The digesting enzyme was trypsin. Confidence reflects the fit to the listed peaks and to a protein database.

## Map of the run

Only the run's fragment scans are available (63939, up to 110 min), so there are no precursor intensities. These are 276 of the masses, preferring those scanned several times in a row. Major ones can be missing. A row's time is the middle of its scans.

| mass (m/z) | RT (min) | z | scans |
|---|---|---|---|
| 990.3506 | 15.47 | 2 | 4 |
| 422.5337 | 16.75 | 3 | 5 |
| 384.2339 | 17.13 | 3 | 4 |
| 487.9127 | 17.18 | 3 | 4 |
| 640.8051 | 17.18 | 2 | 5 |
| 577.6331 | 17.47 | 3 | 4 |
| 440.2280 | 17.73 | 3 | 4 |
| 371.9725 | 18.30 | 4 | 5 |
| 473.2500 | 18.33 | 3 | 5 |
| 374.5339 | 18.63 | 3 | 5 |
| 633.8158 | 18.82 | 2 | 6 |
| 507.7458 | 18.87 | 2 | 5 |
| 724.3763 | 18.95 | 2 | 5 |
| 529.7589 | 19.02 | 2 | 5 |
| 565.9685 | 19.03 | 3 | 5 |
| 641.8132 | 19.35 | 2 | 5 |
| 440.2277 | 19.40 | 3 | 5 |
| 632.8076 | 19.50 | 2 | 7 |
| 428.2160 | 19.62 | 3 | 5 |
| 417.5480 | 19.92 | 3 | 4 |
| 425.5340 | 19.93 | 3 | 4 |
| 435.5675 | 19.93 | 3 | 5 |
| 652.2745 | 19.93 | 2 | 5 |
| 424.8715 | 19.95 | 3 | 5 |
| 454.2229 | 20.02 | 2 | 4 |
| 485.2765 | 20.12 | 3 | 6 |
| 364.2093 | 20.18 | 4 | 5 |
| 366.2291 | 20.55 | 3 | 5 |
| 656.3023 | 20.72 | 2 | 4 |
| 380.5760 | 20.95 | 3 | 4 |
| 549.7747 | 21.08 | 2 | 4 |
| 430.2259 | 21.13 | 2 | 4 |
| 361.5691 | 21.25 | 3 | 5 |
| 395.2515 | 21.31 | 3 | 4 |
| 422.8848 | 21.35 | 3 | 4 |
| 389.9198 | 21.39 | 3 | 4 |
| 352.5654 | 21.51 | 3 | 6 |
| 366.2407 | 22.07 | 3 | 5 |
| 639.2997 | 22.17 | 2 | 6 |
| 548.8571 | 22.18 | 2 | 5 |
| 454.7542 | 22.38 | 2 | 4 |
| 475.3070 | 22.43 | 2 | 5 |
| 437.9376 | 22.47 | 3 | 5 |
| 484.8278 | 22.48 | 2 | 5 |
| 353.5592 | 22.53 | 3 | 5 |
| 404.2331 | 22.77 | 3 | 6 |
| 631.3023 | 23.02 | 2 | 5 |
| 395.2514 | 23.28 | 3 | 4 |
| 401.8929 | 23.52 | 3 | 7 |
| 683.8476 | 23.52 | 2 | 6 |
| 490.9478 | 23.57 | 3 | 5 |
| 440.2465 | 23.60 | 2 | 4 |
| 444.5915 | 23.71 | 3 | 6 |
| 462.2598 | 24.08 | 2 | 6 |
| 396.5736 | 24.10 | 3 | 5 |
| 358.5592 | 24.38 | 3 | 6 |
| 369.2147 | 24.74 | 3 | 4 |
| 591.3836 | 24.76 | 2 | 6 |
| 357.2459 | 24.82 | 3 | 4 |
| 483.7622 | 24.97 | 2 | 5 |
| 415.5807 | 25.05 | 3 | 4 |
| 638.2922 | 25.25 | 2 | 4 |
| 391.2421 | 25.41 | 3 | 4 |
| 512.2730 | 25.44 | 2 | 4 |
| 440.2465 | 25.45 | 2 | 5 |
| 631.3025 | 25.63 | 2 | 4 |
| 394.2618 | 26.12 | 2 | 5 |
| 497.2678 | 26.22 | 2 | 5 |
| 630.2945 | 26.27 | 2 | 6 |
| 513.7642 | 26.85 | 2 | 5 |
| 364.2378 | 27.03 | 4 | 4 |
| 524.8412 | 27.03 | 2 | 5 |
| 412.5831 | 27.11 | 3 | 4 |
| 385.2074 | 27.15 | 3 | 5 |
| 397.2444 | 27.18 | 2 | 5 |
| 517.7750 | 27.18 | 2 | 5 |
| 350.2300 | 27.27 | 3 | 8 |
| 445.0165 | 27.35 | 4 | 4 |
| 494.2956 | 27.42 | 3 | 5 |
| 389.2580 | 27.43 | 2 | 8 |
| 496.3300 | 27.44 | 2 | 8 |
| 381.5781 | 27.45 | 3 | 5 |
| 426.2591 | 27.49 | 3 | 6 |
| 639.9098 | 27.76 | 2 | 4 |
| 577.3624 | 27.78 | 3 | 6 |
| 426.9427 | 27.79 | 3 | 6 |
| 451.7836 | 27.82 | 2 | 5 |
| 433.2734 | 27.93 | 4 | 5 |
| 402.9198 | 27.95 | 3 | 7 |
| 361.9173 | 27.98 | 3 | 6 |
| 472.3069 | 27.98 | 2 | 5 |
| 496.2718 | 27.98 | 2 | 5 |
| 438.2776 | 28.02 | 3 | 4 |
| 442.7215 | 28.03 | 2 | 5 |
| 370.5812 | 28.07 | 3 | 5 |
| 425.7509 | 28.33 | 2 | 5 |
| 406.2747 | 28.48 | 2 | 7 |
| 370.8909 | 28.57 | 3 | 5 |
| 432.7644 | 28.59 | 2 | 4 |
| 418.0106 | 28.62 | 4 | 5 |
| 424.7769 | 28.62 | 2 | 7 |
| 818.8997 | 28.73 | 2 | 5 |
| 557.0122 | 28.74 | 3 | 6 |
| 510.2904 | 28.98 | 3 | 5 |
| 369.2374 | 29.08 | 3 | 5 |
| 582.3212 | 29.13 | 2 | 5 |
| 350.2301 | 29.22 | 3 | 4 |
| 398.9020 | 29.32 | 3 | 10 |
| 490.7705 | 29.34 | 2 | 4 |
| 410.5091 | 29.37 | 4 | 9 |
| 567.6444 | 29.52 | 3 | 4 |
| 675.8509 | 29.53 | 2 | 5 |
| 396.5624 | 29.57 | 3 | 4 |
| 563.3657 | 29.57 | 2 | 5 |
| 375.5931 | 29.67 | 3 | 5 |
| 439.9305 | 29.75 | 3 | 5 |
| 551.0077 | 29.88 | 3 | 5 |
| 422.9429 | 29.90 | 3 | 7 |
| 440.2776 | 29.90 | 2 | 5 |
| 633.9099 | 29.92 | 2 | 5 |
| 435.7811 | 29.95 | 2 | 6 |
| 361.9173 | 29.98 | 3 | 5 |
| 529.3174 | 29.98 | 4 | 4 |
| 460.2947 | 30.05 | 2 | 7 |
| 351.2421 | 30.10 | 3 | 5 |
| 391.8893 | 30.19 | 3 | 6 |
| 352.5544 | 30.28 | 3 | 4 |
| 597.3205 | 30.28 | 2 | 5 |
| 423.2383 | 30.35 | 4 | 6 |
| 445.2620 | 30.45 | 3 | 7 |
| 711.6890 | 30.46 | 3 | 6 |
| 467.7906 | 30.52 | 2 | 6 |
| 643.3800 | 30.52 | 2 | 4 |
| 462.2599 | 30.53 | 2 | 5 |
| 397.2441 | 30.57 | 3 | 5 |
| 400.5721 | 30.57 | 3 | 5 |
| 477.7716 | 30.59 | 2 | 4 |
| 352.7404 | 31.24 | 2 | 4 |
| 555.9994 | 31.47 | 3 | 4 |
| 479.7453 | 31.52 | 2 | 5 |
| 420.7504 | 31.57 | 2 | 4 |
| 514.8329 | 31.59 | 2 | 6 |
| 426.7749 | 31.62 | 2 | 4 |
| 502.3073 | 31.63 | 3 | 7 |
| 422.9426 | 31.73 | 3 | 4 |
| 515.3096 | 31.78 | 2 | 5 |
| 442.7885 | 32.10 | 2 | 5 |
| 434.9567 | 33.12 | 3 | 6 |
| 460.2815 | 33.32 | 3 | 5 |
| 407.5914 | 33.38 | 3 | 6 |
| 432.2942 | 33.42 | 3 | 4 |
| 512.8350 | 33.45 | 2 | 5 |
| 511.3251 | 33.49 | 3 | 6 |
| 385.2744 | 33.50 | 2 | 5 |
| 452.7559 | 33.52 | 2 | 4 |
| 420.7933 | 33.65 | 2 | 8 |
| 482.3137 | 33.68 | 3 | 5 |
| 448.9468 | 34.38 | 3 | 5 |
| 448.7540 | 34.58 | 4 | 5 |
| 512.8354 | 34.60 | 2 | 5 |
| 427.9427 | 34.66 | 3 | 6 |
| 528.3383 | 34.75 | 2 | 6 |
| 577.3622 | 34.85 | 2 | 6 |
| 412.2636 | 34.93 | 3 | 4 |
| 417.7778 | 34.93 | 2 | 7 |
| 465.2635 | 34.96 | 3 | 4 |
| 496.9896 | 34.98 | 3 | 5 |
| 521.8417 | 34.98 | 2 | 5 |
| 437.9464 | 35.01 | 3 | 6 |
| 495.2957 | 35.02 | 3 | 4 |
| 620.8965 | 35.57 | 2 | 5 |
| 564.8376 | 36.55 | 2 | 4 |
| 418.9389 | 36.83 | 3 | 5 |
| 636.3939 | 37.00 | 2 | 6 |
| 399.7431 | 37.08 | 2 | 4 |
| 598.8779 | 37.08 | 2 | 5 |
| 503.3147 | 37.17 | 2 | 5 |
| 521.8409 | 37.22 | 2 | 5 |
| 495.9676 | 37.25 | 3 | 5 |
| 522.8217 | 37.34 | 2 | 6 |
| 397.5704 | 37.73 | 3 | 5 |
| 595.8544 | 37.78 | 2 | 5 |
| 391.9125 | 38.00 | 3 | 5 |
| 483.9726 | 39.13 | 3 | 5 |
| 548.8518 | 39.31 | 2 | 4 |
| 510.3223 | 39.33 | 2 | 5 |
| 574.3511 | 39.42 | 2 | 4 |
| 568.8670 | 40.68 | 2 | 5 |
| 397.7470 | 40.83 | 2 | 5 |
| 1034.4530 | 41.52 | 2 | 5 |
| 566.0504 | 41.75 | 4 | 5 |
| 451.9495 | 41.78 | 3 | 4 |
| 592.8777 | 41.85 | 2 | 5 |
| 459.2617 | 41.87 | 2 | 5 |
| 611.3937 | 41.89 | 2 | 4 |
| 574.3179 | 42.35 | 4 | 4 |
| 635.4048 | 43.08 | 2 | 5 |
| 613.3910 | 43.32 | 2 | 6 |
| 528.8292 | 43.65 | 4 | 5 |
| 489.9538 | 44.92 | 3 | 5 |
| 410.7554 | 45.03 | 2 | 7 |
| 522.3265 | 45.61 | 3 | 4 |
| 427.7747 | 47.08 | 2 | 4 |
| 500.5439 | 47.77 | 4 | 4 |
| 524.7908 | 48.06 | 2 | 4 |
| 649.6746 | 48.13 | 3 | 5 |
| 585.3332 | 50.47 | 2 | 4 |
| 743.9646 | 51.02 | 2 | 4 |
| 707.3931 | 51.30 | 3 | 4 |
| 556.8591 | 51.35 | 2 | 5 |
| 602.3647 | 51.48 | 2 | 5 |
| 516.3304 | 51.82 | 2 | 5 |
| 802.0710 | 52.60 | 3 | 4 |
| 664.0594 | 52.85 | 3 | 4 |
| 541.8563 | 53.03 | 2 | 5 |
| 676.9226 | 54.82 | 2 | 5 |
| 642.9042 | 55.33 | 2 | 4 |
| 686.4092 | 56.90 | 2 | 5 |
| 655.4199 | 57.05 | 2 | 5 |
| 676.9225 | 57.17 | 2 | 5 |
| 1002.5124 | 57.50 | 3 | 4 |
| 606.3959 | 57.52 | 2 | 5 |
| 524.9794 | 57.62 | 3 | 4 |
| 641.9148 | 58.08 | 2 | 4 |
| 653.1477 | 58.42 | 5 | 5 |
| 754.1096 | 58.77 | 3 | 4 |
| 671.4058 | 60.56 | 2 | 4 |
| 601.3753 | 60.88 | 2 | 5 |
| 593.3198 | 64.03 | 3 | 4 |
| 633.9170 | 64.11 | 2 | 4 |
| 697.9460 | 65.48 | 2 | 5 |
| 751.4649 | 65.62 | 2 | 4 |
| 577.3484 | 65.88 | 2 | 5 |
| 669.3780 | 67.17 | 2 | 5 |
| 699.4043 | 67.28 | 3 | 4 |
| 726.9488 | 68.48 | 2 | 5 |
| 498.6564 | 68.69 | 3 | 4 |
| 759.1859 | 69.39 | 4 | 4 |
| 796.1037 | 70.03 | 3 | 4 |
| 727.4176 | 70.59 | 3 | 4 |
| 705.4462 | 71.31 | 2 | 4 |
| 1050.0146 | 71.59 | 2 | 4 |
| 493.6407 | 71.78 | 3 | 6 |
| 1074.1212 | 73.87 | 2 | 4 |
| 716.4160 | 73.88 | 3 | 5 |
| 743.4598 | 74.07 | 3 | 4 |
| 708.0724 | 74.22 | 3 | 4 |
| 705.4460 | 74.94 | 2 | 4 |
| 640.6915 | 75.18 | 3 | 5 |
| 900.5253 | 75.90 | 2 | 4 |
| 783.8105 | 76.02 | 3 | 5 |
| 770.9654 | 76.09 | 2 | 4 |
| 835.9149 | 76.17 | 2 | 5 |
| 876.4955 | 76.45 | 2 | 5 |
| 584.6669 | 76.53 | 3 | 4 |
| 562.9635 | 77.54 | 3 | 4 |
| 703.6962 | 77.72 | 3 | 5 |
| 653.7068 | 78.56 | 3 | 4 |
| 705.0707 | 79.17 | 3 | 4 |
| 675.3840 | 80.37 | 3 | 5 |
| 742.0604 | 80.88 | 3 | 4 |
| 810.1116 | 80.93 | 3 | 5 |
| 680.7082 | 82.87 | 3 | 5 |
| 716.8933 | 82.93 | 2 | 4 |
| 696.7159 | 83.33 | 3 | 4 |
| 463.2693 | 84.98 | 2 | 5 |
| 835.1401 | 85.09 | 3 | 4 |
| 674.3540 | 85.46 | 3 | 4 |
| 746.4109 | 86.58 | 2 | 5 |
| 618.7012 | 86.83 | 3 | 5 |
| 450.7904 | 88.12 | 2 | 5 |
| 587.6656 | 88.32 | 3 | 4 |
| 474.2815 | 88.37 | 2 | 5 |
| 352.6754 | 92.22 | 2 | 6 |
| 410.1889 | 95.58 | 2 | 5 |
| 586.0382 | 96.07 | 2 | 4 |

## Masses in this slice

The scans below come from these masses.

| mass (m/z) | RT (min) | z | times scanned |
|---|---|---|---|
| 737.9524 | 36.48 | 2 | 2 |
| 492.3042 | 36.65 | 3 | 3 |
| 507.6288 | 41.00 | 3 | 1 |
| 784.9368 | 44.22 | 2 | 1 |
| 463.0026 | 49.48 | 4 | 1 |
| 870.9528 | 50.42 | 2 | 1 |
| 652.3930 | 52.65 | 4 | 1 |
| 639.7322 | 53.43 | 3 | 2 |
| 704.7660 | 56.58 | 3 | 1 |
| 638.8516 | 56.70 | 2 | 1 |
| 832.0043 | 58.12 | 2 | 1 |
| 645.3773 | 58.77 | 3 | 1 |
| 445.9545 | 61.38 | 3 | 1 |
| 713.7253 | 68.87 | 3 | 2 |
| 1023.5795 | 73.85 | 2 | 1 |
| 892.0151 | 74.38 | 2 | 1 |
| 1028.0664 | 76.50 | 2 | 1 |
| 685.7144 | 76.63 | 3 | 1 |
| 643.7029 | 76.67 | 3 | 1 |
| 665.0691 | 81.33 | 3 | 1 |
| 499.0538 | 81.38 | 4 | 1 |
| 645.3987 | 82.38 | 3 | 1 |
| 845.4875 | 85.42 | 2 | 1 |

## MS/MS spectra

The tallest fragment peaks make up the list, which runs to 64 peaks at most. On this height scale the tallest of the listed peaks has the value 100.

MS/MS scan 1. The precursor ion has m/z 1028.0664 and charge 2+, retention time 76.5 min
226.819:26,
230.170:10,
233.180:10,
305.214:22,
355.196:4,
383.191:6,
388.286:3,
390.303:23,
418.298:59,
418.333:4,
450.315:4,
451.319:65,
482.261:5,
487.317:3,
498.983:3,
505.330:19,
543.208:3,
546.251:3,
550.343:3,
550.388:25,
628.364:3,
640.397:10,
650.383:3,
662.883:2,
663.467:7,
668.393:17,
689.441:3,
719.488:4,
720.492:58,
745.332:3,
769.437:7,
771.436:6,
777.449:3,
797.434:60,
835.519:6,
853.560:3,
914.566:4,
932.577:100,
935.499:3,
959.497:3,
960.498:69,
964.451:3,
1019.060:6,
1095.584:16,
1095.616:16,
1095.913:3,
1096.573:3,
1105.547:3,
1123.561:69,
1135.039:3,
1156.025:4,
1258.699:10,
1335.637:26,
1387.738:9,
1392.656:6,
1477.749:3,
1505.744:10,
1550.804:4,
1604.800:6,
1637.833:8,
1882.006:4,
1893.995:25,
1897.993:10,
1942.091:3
Ions assigned: intact tag 305.214; PDGL internal 383.191; a1 390.303; b1 418.298; y1 451.319; PDGLV internal 482.261; b2-H2O 487.317; b2 505.330; SYEY internal 543.208; y2 550.388; a3 640.397; b3-H2O 650.383; y3 663.467; b3 668.393; y4 720.492; a4 769.437; b4 797.434; y5 835.519; y6-H2O 914.566; y6 932.577; b5 960.498; prec-H2O²⁺ 1019.060; b6-H2O 1105.547; b6 1123.561; y8 1258.699; b8 1335.637; y9 1387.738; b9 1392.656; a10 1477.749; b10 1505.744; y10 1550.804; b11 1604.800; y11 1637.833
Candidate: (tmtpro)-ISYEYYPDGLVK(tmtpro), very high, 99%

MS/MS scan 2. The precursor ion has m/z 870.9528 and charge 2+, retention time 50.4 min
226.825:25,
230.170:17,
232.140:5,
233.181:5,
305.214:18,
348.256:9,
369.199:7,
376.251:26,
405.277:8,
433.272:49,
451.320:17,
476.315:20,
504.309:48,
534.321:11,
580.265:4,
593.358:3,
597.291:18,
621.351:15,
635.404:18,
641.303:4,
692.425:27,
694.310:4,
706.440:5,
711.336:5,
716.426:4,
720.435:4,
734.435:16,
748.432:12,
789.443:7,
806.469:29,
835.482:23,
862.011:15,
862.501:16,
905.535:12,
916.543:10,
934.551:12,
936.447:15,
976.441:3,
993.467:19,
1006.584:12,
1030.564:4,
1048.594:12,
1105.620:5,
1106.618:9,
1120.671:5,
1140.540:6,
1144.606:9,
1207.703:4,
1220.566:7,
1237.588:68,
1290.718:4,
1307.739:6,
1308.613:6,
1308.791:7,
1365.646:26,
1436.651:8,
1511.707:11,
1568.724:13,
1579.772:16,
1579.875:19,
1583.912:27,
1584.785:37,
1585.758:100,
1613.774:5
Ions assigned: y2 232.140; intact tag 305.214; a1 348.256; y3 369.199; b1 376.251; a2 405.277; b2 433.272; a3 476.315; b3 504.309; y5-NH3 580.265; y5 597.291; y6-NH3 694.310; y6 711.336; a5 720.435; b5 748.432; y9 936.447; y10-NH3 976.441; y10 993.467; b9 1030.564; y11 1140.540; b10 1144.606; y12-NH3 1220.566; y12 1237.588; y14 1365.646
Candidate: (tmtpro)-AGAPFGPGANPMHGR, very high, 99%
Another precursor seems to contribute: (tmtpro)-QTSLTVNGPSK(tmtpro), charge 2, m/z 870.51; its peaks: y1 451.320; b2 534.321; b3 621.351; y3 635.404; y4 692.425; b4 734.435; y5 806.469; b5 835.482; y6 905.535; b6 934.551; y7 1006.584; b7 1048.594; b8 1105.620; y10 1307.739

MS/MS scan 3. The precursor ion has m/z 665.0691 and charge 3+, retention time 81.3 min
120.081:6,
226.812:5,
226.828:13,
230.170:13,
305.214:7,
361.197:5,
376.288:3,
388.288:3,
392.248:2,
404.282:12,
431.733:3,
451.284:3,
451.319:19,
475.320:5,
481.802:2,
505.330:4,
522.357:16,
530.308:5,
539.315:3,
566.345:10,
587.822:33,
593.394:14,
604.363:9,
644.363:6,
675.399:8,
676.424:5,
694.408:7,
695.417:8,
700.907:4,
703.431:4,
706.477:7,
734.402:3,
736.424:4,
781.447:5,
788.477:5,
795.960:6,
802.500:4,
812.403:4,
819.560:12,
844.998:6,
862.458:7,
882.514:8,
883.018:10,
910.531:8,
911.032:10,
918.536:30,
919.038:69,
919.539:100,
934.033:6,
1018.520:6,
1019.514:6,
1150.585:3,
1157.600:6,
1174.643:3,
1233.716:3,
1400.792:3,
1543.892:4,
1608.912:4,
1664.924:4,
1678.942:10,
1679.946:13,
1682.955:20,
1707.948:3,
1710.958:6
Ions assigned: intact tag 305.214; a1 376.288; b1 404.282; y1 451.319; b2 475.320; y2-NH3 505.330; y2 522.357; b7²⁺ 530.308; b8²⁺ 587.822; y3 593.394; b3 604.363; b9²⁺ 644.363; b4 675.399; y10²⁺ 695.417; b10²⁺ 700.907; y4 706.477; b11²⁺ 736.424; b5 788.477; y5 819.560; b8-NH3 1157.600; b8 1174.643; b10 1400.792
Candidate: (tmtpro)-VAEALRDDLLAAK(tmtpro), very high, 99%

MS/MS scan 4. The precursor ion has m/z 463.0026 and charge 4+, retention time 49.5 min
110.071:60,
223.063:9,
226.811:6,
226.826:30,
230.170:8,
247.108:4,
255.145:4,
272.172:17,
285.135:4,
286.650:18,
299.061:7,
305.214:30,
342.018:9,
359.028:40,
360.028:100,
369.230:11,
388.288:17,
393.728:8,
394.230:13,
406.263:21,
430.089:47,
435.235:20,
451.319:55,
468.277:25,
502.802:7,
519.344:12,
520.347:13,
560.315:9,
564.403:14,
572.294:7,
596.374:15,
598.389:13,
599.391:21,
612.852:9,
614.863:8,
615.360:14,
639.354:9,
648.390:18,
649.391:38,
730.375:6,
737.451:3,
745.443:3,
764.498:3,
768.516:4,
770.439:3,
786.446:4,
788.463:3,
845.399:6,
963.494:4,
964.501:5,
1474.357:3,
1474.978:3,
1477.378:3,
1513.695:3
Ions assigned: H immonium 110.071; y2-NH3 255.145; y2 272.172; y4²⁺ 286.650; intact tag 305.214; y3 435.235; b1 468.277; y5²⁺ 502.802; y6²⁺ 560.315; y4 572.294; b5²⁺ 639.354; b3 730.375; b4 845.399
Candidate: (tmtpro)-YFDN(deam)K(tmtpro)HYPR, very high, 99%

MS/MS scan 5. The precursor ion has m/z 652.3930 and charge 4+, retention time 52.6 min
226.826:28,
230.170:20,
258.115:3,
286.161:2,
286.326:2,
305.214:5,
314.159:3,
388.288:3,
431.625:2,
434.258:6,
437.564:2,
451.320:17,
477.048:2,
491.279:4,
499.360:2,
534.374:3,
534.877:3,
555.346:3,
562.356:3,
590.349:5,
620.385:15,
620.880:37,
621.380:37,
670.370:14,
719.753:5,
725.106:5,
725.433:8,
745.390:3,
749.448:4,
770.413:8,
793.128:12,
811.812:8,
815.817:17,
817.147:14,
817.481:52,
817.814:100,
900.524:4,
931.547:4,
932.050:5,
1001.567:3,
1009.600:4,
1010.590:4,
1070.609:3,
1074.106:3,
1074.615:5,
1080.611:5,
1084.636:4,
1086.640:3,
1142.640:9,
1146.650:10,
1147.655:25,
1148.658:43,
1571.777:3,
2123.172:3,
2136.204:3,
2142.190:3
Ions assigned: intact tag 305.214; b1 434.258; y1 451.320; b2 491.279; y4²⁺ 534.374; y4²⁺ isotope 534.877; b5²⁺ 555.346; a3 562.356; b3 590.349; b7²⁺ 670.370; y12³⁺ 725.106; y12³⁺ isotope 725.433; y8²⁺ 749.448; b9²⁺ 770.413
Candidate: (tmtpro)-EGVSK(tmtpro)DDAEALK(tmtpro)K(tmtpro), high, 90%

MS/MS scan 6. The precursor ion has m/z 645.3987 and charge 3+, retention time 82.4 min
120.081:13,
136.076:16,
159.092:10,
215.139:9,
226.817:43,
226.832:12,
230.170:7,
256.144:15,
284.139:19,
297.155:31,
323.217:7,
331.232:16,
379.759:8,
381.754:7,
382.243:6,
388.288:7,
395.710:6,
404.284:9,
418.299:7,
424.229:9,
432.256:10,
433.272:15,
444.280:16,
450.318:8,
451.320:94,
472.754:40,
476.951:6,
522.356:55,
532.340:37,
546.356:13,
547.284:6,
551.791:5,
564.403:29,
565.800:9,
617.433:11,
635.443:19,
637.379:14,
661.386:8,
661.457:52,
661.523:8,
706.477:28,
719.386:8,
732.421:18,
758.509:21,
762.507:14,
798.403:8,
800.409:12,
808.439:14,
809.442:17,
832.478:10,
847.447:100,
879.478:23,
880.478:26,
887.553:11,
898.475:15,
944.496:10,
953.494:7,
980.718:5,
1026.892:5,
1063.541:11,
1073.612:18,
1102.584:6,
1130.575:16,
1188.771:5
Ions assigned: y3²⁺ 331.232; y4²⁺ 381.754; b1 404.284; y1 451.320; b2 532.340; y2 564.403; a3 617.433; y3 661.457; b4 758.509; y4 762.507; b5 887.553; b7 1073.612
Candidate: (tmtpro)-VQLLEGEVTPLK(tmtpro), very high, 99%
Another precursor seems to contribute: (tmtpro)-QLGEDPWVAIAK(tmtpro), charge 3, m/z 645.71; its peaks: y2 522.356; b2 546.356; y3 635.443; y4 706.477; b4 732.421; b5 847.447; b6 944.496; b7 1130.575

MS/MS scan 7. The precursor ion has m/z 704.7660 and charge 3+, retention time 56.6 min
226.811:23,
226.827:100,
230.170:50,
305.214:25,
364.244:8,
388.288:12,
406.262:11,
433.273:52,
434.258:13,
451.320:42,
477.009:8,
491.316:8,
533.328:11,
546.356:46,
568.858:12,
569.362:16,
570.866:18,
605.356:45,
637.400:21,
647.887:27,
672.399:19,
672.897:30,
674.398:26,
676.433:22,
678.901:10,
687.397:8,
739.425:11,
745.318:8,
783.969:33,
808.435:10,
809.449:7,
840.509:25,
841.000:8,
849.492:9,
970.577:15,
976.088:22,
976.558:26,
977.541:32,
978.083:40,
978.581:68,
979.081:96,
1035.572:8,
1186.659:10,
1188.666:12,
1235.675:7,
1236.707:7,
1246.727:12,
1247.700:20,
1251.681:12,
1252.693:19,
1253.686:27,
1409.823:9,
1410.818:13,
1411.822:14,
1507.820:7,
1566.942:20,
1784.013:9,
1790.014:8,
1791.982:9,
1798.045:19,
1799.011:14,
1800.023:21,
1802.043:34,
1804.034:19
Ions assigned: intact tag 305.214; b1 433.273; y1 451.320; b2 546.356; y4²⁺ 570.866; y6²⁺ 678.901; y8²⁺ 783.969; y9²⁺ 840.509; y8 1566.942
Candidate: (tmtpro)-QLPLTDEQK(tmtpro)K(tmtpro), very high, 98%

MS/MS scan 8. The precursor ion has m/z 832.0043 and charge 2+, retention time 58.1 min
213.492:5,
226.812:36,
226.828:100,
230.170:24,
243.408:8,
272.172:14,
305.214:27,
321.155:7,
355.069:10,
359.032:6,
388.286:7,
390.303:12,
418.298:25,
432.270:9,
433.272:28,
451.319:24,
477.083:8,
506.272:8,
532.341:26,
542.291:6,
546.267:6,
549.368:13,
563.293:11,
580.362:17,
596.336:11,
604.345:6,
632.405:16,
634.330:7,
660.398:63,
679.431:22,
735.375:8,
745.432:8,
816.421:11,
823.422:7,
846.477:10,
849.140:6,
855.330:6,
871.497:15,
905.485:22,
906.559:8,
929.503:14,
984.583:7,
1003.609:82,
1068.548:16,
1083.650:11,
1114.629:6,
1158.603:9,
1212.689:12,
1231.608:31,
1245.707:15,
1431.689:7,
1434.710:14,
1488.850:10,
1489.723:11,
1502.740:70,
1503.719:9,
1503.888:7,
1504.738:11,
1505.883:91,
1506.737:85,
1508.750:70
Ions assigned: intact tag 305.214; a1 390.303; b1 418.298; y1 451.319; b2 532.341; y2 580.362; a3 632.405; b3 660.398; y3 679.431; b6 871.497; y6 906.559; b7 984.583; y7 1003.609; b8 1083.650; b9 1212.689; y9 1245.707
Candidate: (tmtpro)-LNQPGGIVEK(tmtpro), very high, 99%

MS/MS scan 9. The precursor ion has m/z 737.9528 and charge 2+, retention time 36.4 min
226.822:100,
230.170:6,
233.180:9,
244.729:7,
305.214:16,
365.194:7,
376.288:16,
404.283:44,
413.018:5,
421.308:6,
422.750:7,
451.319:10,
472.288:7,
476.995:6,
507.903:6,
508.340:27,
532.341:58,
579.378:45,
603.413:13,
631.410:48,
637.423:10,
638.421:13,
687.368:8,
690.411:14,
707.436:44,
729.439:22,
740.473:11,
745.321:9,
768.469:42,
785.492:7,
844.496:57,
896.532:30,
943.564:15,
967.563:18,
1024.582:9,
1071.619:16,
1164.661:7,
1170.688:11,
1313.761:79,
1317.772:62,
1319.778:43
Ions assigned: intact tag 305.214; QVH internal 365.194; a1 376.288; b1 404.283; y5²⁺ 422.750; y1 451.319; y6²⁺ 472.288; y2 508.340; b2 532.341; y3 579.378; a3 603.413; b3 631.410; y4-NH3 690.411; y4 707.436; prec-NH3²⁺ 729.439; a4 740.473; b4 768.469; y5 844.496; b5 896.532; y6 943.564; b6 967.563; b7 1024.582; y7 1071.619
Candidate: (tmtpro)-VQVHQAGK(tmtpro), very high, 99%

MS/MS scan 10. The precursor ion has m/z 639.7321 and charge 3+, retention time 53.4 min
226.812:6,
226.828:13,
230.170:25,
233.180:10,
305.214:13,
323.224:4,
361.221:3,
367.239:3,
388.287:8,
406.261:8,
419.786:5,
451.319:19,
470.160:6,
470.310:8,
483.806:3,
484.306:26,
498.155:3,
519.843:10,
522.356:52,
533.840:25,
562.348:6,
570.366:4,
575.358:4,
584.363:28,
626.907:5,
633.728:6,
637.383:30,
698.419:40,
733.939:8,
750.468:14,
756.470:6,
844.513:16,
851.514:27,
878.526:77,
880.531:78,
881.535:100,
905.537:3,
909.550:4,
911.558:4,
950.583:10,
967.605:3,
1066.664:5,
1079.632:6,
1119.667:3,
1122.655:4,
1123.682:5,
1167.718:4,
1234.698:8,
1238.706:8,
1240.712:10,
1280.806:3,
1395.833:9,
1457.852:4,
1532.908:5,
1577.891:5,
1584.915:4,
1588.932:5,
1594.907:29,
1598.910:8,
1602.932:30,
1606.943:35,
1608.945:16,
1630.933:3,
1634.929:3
Ions assigned: intact tag 305.214; b1 406.261; b2²⁺ 419.786; y1 451.319; b3²⁺ 484.306; y2 522.356; b4²⁺ 533.840; b5-H2O²⁺ 575.358; b5²⁺ 584.363; prec-H2O³⁺ 633.728; y3 637.383; b7²⁺ 698.419; b8²⁺ 733.939; y4 750.468; y8²⁺ 756.470; y5 851.514; y6 950.583; b3 967.605; b4 1066.664; y7 1079.632; b5 1167.718; b6 1280.806; b7 1395.833
Candidate: (tmtpro)-TK(tmtpro)EVTLDAK(tmtpro), very high, 99%

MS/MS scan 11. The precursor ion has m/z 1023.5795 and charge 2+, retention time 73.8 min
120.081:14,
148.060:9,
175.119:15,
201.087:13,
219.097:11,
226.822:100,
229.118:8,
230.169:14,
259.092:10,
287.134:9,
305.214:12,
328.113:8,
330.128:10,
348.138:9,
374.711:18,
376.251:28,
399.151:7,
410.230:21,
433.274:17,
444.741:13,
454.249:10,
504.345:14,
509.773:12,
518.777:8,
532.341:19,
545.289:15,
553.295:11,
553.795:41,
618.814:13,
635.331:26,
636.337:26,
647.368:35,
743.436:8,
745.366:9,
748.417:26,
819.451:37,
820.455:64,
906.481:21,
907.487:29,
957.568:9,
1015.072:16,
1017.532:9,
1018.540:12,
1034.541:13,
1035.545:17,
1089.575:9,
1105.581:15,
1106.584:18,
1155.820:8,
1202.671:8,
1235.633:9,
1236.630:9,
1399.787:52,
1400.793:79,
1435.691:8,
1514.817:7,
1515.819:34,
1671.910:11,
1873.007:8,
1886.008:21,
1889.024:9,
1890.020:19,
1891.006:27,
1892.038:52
Ions assigned: y1 175.119; intact tag 305.214; b1 376.251; b2 433.274; a3 504.345; b3 532.341; b4 647.368; y7 743.436; y9 957.568; prec-NH3²⁺ 1015.072; b9 1018.540; b10 1089.575; b11 1202.671; y15 1399.787; y15 isotope 1400.793; y16 1514.817
Candidate: (tmtpro)-AGVN(deam)GGSGIALTGSPITLR, very high, 99%

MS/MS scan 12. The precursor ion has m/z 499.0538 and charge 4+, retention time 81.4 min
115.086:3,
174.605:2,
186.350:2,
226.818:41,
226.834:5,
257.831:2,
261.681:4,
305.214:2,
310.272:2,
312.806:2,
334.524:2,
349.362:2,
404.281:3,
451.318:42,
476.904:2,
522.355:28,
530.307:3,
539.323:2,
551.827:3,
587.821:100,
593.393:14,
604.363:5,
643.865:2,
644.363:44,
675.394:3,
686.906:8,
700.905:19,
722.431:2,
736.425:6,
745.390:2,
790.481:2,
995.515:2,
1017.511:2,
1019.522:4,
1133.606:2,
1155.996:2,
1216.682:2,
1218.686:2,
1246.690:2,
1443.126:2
The same neutral mass as scan 3, in a different charge state and at about the same time. Recurring here: scan 3's b7²⁺, b8²⁺, b9²⁺, b10²⁺, b11²⁺, y1, y2 and y3.
Ions assigned: y2²⁺ 261.681; intact tag 305.214; b1 404.281; y1 451.318; y2 522.355; b7²⁺ 530.307; b8²⁺ 587.821; y3 593.393; b3 604.363; b9²⁺ 644.363; b4 675.394; y10-NH3²⁺ 686.906; b10²⁺ 700.905; b11²⁺ 736.425
Candidate: (tmtpro)-VAEALRDDLLAAK(tmtpro), very high, 99%

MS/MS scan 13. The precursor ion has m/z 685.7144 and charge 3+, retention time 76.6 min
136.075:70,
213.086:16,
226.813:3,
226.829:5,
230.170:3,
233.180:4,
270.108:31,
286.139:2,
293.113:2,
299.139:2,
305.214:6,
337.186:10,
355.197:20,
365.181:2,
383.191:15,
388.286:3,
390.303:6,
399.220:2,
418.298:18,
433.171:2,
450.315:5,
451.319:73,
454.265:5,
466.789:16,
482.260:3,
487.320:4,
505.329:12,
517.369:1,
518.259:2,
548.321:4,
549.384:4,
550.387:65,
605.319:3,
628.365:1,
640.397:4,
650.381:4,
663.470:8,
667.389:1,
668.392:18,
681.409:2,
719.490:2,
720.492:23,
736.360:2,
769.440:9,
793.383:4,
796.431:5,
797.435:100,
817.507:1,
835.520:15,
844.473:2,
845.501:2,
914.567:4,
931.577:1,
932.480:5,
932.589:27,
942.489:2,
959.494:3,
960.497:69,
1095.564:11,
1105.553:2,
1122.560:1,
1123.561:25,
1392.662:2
Same neutral mass as scan 1, at another charge and at about the same time. Recurring here: scan 1's b5, b6, b9, y1, y2, y3, y4 and y5.
Ions assigned: Y immonium 136.075; PD internal 213.086; PDG internal 270.108; DGL internal 286.139; YE internal 293.113; intact tag 305.214; PDGL internal 383.191; a1 390.303; b1 418.298; YPDG internal 433.171; y1 451.319; y6²⁺ 466.789; PDGLV internal 482.260; b2-H2O 487.320; b2 505.329; y7²⁺ 548.321; y2 550.387; a3 640.397; b3-H2O 650.381; y3 663.470; b3 668.392; y4 720.492; a4 769.440; b4 797.435; y5-H2O 817.507; y5 835.520; y6-H2O 914.567; b5-H2O 942.489; b5 960.497; a6 1095.564; b6-H2O 1105.553; b6 1123.561; b9 1392.662
Candidate: (tmtpro)-ISYEYYPDGLVK(tmtpro), very high, 99%

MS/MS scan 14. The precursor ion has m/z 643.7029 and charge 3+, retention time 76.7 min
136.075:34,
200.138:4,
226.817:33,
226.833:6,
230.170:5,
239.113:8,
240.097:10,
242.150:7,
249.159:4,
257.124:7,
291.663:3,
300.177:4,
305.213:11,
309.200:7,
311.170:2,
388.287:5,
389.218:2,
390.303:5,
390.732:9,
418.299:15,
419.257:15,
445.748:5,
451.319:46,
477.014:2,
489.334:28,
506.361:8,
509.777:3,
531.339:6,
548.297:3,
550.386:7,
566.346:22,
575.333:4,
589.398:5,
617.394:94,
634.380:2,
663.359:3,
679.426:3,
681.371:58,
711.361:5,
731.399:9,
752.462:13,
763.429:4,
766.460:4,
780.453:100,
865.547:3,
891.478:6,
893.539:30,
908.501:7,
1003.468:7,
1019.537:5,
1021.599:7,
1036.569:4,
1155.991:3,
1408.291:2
Ions assigned: Y immonium 136.075; IQ internal 242.150; QQ internal 257.124; intact tag 305.213; a1 390.303; b1 418.299; y5-H2O²⁺ 445.748; y1 451.319; b2 489.334; y6-H2O²⁺ 509.777; y2 566.346; a3 589.398; b3 617.394; y3-H2O 663.359; y3 681.371; a4 752.462; b4-NH3 763.429; b4 780.453; a5 865.547; y5-NH3 891.478; b5 893.539; y5 908.501; y6-NH3 1019.537; b6 1021.599
Candidate: (tmtpro)-LAQYIQQVDDK(tmtpro), very high, 99%

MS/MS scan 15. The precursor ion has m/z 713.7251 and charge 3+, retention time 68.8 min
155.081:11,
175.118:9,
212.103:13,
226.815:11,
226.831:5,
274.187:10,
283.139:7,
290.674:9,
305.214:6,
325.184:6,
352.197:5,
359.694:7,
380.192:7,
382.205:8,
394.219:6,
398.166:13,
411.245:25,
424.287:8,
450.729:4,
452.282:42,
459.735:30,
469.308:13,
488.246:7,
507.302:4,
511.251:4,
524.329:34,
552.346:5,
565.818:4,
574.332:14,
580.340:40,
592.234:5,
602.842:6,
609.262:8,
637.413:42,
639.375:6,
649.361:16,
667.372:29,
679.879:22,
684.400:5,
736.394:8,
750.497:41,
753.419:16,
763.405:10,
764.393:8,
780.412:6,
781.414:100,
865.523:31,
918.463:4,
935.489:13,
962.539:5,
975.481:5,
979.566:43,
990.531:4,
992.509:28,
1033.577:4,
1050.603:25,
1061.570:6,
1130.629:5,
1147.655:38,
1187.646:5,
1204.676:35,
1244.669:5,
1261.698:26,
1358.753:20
Ions assigned: PG internal 155.081; y1 175.118; NP internal 212.103; y2 274.187; PAN internal 283.139; intact tag 305.214; PGGPA internal 380.192; y3-NH3 394.219; PAND internal 398.166; y3 411.245; a1 424.287; b1 452.282; y4-NH3 507.302; PANDI internal 511.251; y4 524.329; a2 552.346; y10-NH3²⁺ 565.818; y10²⁺ 574.332; b2 580.340; y11²⁺ 602.842; y5 637.413; a3 639.375; b3-H2O 649.361; b3 667.372; y13²⁺ 679.879; y6 750.497; a4 753.419; b4-H2O 763.405; b4-NH3 764.393; y15²⁺ 780.412; b4 781.414; y7 865.523; b6-NH3 918.463; b6 935.489; y8-NH3 962.539; b7-NH3 975.481; y8 979.566; b7 992.509; y9-NH3 1033.577; y9 1050.603; y10-NH3 1130.629; y10 1147.655; y11-NH3 1187.646; y11 1204.676; y12-NH3 1244.669; y12 1261.698; y13 1358.753
Candidate: (tmtpro)-FQSNPGGPANDIILHVR, very high, 99%

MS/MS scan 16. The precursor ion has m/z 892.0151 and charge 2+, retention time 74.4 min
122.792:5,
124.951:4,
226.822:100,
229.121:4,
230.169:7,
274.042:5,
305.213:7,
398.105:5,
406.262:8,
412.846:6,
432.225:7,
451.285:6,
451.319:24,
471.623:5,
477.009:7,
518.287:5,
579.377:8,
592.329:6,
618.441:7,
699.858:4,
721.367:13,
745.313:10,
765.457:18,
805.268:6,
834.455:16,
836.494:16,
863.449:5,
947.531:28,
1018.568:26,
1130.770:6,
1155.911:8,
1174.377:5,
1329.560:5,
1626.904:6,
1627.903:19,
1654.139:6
Ions assigned: intact tag 305.213; b1 406.262; y1 451.319; y2 579.377; b3 592.329; b4 721.367; y3 765.457; b5 834.455; y4 836.494; b6 947.531; b7 1018.568
Candidate: (tmtpro)-TGEELLAWQK(tmtpro), very high, 99%

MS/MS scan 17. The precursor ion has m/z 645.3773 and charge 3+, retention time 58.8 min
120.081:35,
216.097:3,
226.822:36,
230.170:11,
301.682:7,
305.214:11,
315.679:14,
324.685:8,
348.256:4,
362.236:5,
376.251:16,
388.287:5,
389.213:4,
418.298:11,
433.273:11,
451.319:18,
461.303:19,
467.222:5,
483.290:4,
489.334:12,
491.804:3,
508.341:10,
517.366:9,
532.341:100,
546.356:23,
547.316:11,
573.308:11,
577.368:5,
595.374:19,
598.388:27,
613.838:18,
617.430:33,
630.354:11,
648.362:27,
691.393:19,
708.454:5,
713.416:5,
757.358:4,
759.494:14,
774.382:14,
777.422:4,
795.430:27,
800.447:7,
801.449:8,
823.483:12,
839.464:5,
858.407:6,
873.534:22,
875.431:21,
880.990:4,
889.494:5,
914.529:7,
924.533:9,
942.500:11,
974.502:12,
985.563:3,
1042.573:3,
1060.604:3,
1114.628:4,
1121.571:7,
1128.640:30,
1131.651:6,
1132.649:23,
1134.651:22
Ions assigned: intact tag 305.214; b1 418.298; y1 451.319; y2 508.341; b2 517.366; b7-H2O²⁺ 547.316; y3-H2O 577.368; y3 595.374; b8²⁺ 613.838; y4 708.454; b4 759.494; y5 823.483; b5 873.534; y6 924.533
Candidate: (tmtpro)-IVLENHTDISGK(tmtpro), very high, 99%

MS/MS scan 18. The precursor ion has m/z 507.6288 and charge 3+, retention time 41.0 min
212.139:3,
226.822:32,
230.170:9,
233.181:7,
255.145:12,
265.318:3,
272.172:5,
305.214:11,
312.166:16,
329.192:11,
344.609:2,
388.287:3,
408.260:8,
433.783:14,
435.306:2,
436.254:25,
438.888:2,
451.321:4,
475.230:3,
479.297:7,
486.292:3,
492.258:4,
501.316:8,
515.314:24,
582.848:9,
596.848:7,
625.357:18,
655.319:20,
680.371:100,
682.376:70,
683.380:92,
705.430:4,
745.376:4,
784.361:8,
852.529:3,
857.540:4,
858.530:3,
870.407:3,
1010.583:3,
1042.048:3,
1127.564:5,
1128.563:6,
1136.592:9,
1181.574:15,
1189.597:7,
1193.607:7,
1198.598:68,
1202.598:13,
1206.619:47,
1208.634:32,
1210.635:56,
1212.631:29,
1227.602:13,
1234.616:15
Ions assigned: y2-NH3 255.145; y2 272.172; intact tag 305.214; y3-NH3 312.166; y3 329.192; b2²⁺ 433.783; y4-NH3 475.230; y4 492.258; b3²⁺ 515.314; b4²⁺ 596.848; b5²⁺ 625.357; y5 655.319; y6 784.361
Candidate: (tmtpro)-K(tmtpro)EYYGPR, very high, 99%

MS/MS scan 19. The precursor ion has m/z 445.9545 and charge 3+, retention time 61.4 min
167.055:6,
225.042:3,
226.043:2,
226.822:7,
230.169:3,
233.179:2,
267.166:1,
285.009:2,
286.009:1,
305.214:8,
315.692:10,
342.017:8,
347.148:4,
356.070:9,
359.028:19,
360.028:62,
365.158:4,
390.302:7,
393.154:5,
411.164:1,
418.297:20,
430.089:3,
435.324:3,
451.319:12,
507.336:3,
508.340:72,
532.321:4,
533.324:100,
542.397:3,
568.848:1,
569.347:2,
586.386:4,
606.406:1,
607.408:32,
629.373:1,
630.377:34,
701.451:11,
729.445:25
Ions assigned: intact tag 305.214; a1 390.302; b1 418.297; y1 451.319; y2 508.340; b2 533.324; y3 607.408; b3 630.377; a4 701.451; b4 729.445
Candidate: (tmtpro)-LDPVVGK(tmtpro), very high, 99%

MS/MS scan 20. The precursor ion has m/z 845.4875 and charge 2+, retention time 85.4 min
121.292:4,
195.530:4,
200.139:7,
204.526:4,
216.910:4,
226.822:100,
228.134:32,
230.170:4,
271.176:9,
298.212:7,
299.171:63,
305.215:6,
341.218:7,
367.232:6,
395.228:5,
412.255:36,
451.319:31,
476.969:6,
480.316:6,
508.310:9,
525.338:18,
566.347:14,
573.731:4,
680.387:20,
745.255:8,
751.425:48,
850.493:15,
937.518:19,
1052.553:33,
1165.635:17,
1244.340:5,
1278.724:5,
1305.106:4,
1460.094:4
Ions assigned: a2 200.139; b2 228.134; a3 271.176; LAL internal 298.212; b3 299.171; intact tag 305.215; b4-NH3 395.228; b4 412.255; y1 451.319; b5-NH3 508.310; b5 525.338; y2 566.347; y3 680.387; y4 751.425; y5 850.493; y6 937.518; y7 1052.553; y8 1165.635; y9 1278.724
Candidate: NLALLLDSVANDK(tmtpro), very high, 99%

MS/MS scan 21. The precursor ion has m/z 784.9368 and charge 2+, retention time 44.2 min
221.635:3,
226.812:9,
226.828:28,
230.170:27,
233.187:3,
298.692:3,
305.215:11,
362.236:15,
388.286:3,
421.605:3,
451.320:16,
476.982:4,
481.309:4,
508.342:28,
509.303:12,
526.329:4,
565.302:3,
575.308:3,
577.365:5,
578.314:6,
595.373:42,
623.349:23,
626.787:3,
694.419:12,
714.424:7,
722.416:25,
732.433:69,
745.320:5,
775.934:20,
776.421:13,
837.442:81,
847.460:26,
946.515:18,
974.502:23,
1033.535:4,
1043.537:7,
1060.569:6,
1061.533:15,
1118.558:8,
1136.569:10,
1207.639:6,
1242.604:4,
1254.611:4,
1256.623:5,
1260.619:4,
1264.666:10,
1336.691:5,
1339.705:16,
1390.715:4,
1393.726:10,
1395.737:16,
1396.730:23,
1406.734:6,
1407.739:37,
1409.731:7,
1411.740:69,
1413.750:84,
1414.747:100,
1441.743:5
Ions assigned: intact tag 305.215; b1 362.236; y1 451.320; a2 481.309; y2 508.342; b2 509.303; y3-H2O 577.365; y3 595.373; b3 623.349; a4 694.419; y4-H2O 714.424; b4 722.416; y4 732.433; prec-H2O²⁺ 775.934; prec-NH3²⁺ 776.421; b5 837.442; y5 847.460; b6 974.502; a7 1033.535; y7 1060.569; b7 1061.533; b8 1118.558; y8 1207.639
Candidate: (tmtpro)-GFNVDHSGK(tmtpro), very high, 99%

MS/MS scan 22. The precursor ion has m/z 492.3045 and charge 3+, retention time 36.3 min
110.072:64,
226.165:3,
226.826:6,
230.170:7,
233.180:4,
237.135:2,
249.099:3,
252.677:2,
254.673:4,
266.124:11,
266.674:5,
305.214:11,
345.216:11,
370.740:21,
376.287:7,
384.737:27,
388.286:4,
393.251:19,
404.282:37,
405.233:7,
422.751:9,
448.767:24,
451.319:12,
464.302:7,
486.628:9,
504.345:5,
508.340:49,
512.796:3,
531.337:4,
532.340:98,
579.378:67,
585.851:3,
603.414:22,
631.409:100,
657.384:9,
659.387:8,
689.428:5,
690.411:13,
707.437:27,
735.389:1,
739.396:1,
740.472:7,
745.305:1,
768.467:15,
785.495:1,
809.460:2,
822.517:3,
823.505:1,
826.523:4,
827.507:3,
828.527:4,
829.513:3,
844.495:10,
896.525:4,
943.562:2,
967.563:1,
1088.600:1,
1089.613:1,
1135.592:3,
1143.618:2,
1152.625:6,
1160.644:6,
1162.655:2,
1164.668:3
The same neutral mass as scan 9, in a different charge state and at about the same time. Shared peaks include scan 9's b6, y1, y2, y3, y4, y5, y5²⁺ and y6.
Ions assigned: H immonium 110.072; y1²⁺ 226.165; VH internal 237.135; y2²⁺ 254.673; HQ internal 266.124; intact tag 305.214; a1 376.287; b4²⁺ 384.737; b1 404.282; y5²⁺ 422.751; b5²⁺ 448.767; y1 451.319; prec-NH3³⁺ 486.628; a2 504.345; y2 508.340; b7²⁺ 512.796; b2 532.340; y3 579.378; a3 603.414; b3 631.409; y4-H2O 689.428; y4-NH3 690.411; y4 707.437; a4 740.472; b4 768.467; y5 844.495; b5 896.525; y6 943.562; b6 967.563
Candidate: (tmtpro)-VQVHQAGK(tmtpro), very high, 99%

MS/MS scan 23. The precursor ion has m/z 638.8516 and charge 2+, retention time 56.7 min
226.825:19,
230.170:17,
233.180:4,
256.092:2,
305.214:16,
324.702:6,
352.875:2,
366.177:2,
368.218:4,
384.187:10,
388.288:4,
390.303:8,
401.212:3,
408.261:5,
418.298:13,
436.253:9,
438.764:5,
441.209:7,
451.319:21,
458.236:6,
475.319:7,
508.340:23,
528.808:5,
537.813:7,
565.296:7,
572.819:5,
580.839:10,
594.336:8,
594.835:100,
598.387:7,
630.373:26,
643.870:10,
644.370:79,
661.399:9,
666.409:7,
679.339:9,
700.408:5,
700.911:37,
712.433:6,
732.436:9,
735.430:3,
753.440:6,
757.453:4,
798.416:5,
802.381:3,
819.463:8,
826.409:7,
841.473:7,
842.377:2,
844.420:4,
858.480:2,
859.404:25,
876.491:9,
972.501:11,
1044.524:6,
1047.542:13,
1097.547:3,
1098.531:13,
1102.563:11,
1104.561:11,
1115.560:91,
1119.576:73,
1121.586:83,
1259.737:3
Ions assigned: intact tag 305.214; y3-NH3 384.187; a1 390.303; y3 401.212; b1 418.298; y4-NH3 441.209; y4 458.236; b2 475.319; b3 661.399; b4 732.436; y7 802.381; b5 819.463; y8-NH3 842.377; b6-H2O 858.480; y8 859.404; b6 876.491
Candidate: (tmtpro)-IGWASGPER, high, 90%

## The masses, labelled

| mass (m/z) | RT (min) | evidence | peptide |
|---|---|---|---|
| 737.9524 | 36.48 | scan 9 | (tmtpro)-VQVHQAGK(tmtpro) |
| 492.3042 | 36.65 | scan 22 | (tmtpro)-VQVHQAGK(tmtpro) |
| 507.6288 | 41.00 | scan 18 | (tmtpro)-K(tmtpro)EYYGPR |
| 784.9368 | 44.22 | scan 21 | (tmtpro)-GFNVDHSGK(tmtpro) |
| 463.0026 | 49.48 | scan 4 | (tmtpro)-YFDN(deam)K(tmtpro)HYPR |
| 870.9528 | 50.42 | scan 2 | (tmtpro)-AGAPFGPGANPMHGR |
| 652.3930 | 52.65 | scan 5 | (tmtpro)-EGVSK(tmtpro)DDAEALK(tmtpro)K(tmtpro) |
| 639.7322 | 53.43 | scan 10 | (tmtpro)-TK(tmtpro)EVTLDAK(tmtpro) |
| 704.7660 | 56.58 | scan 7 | (tmtpro)-QLPLTDEQK(tmtpro)K(tmtpro) |
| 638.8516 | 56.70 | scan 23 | (tmtpro)-IGWASGPER |
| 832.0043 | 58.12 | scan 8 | (tmtpro)-LNQPGGIVEK(tmtpro) |
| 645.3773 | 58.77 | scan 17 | (tmtpro)-IVLENHTDISGK(tmtpro) |
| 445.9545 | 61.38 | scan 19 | (tmtpro)-LDPVVGK(tmtpro) |
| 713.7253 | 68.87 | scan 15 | (tmtpro)-FQSNPGGPANDIILHVR |
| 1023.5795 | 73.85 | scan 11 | (tmtpro)-AGVN(deam)GGSGIALTGSPITLR |
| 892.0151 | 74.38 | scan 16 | (tmtpro)-TGEELLAWQK(tmtpro) |
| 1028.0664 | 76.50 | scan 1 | (tmtpro)-ISYEYYPDGLVK(tmtpro) |
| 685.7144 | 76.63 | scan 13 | (tmtpro)-ISYEYYPDGLVK(tmtpro) |
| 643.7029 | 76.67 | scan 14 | (tmtpro)-LAQYIQQVDDK(tmtpro) |
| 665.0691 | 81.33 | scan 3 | (tmtpro)-VAEALRDDLLAAK(tmtpro) |
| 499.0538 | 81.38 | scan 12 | (tmtpro)-VAEALRDDLLAAK(tmtpro) |
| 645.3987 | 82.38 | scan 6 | (tmtpro)-VQLLEGEVTPLK(tmtpro) |
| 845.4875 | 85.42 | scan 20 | NLALLLDSVANDK(tmtpro) |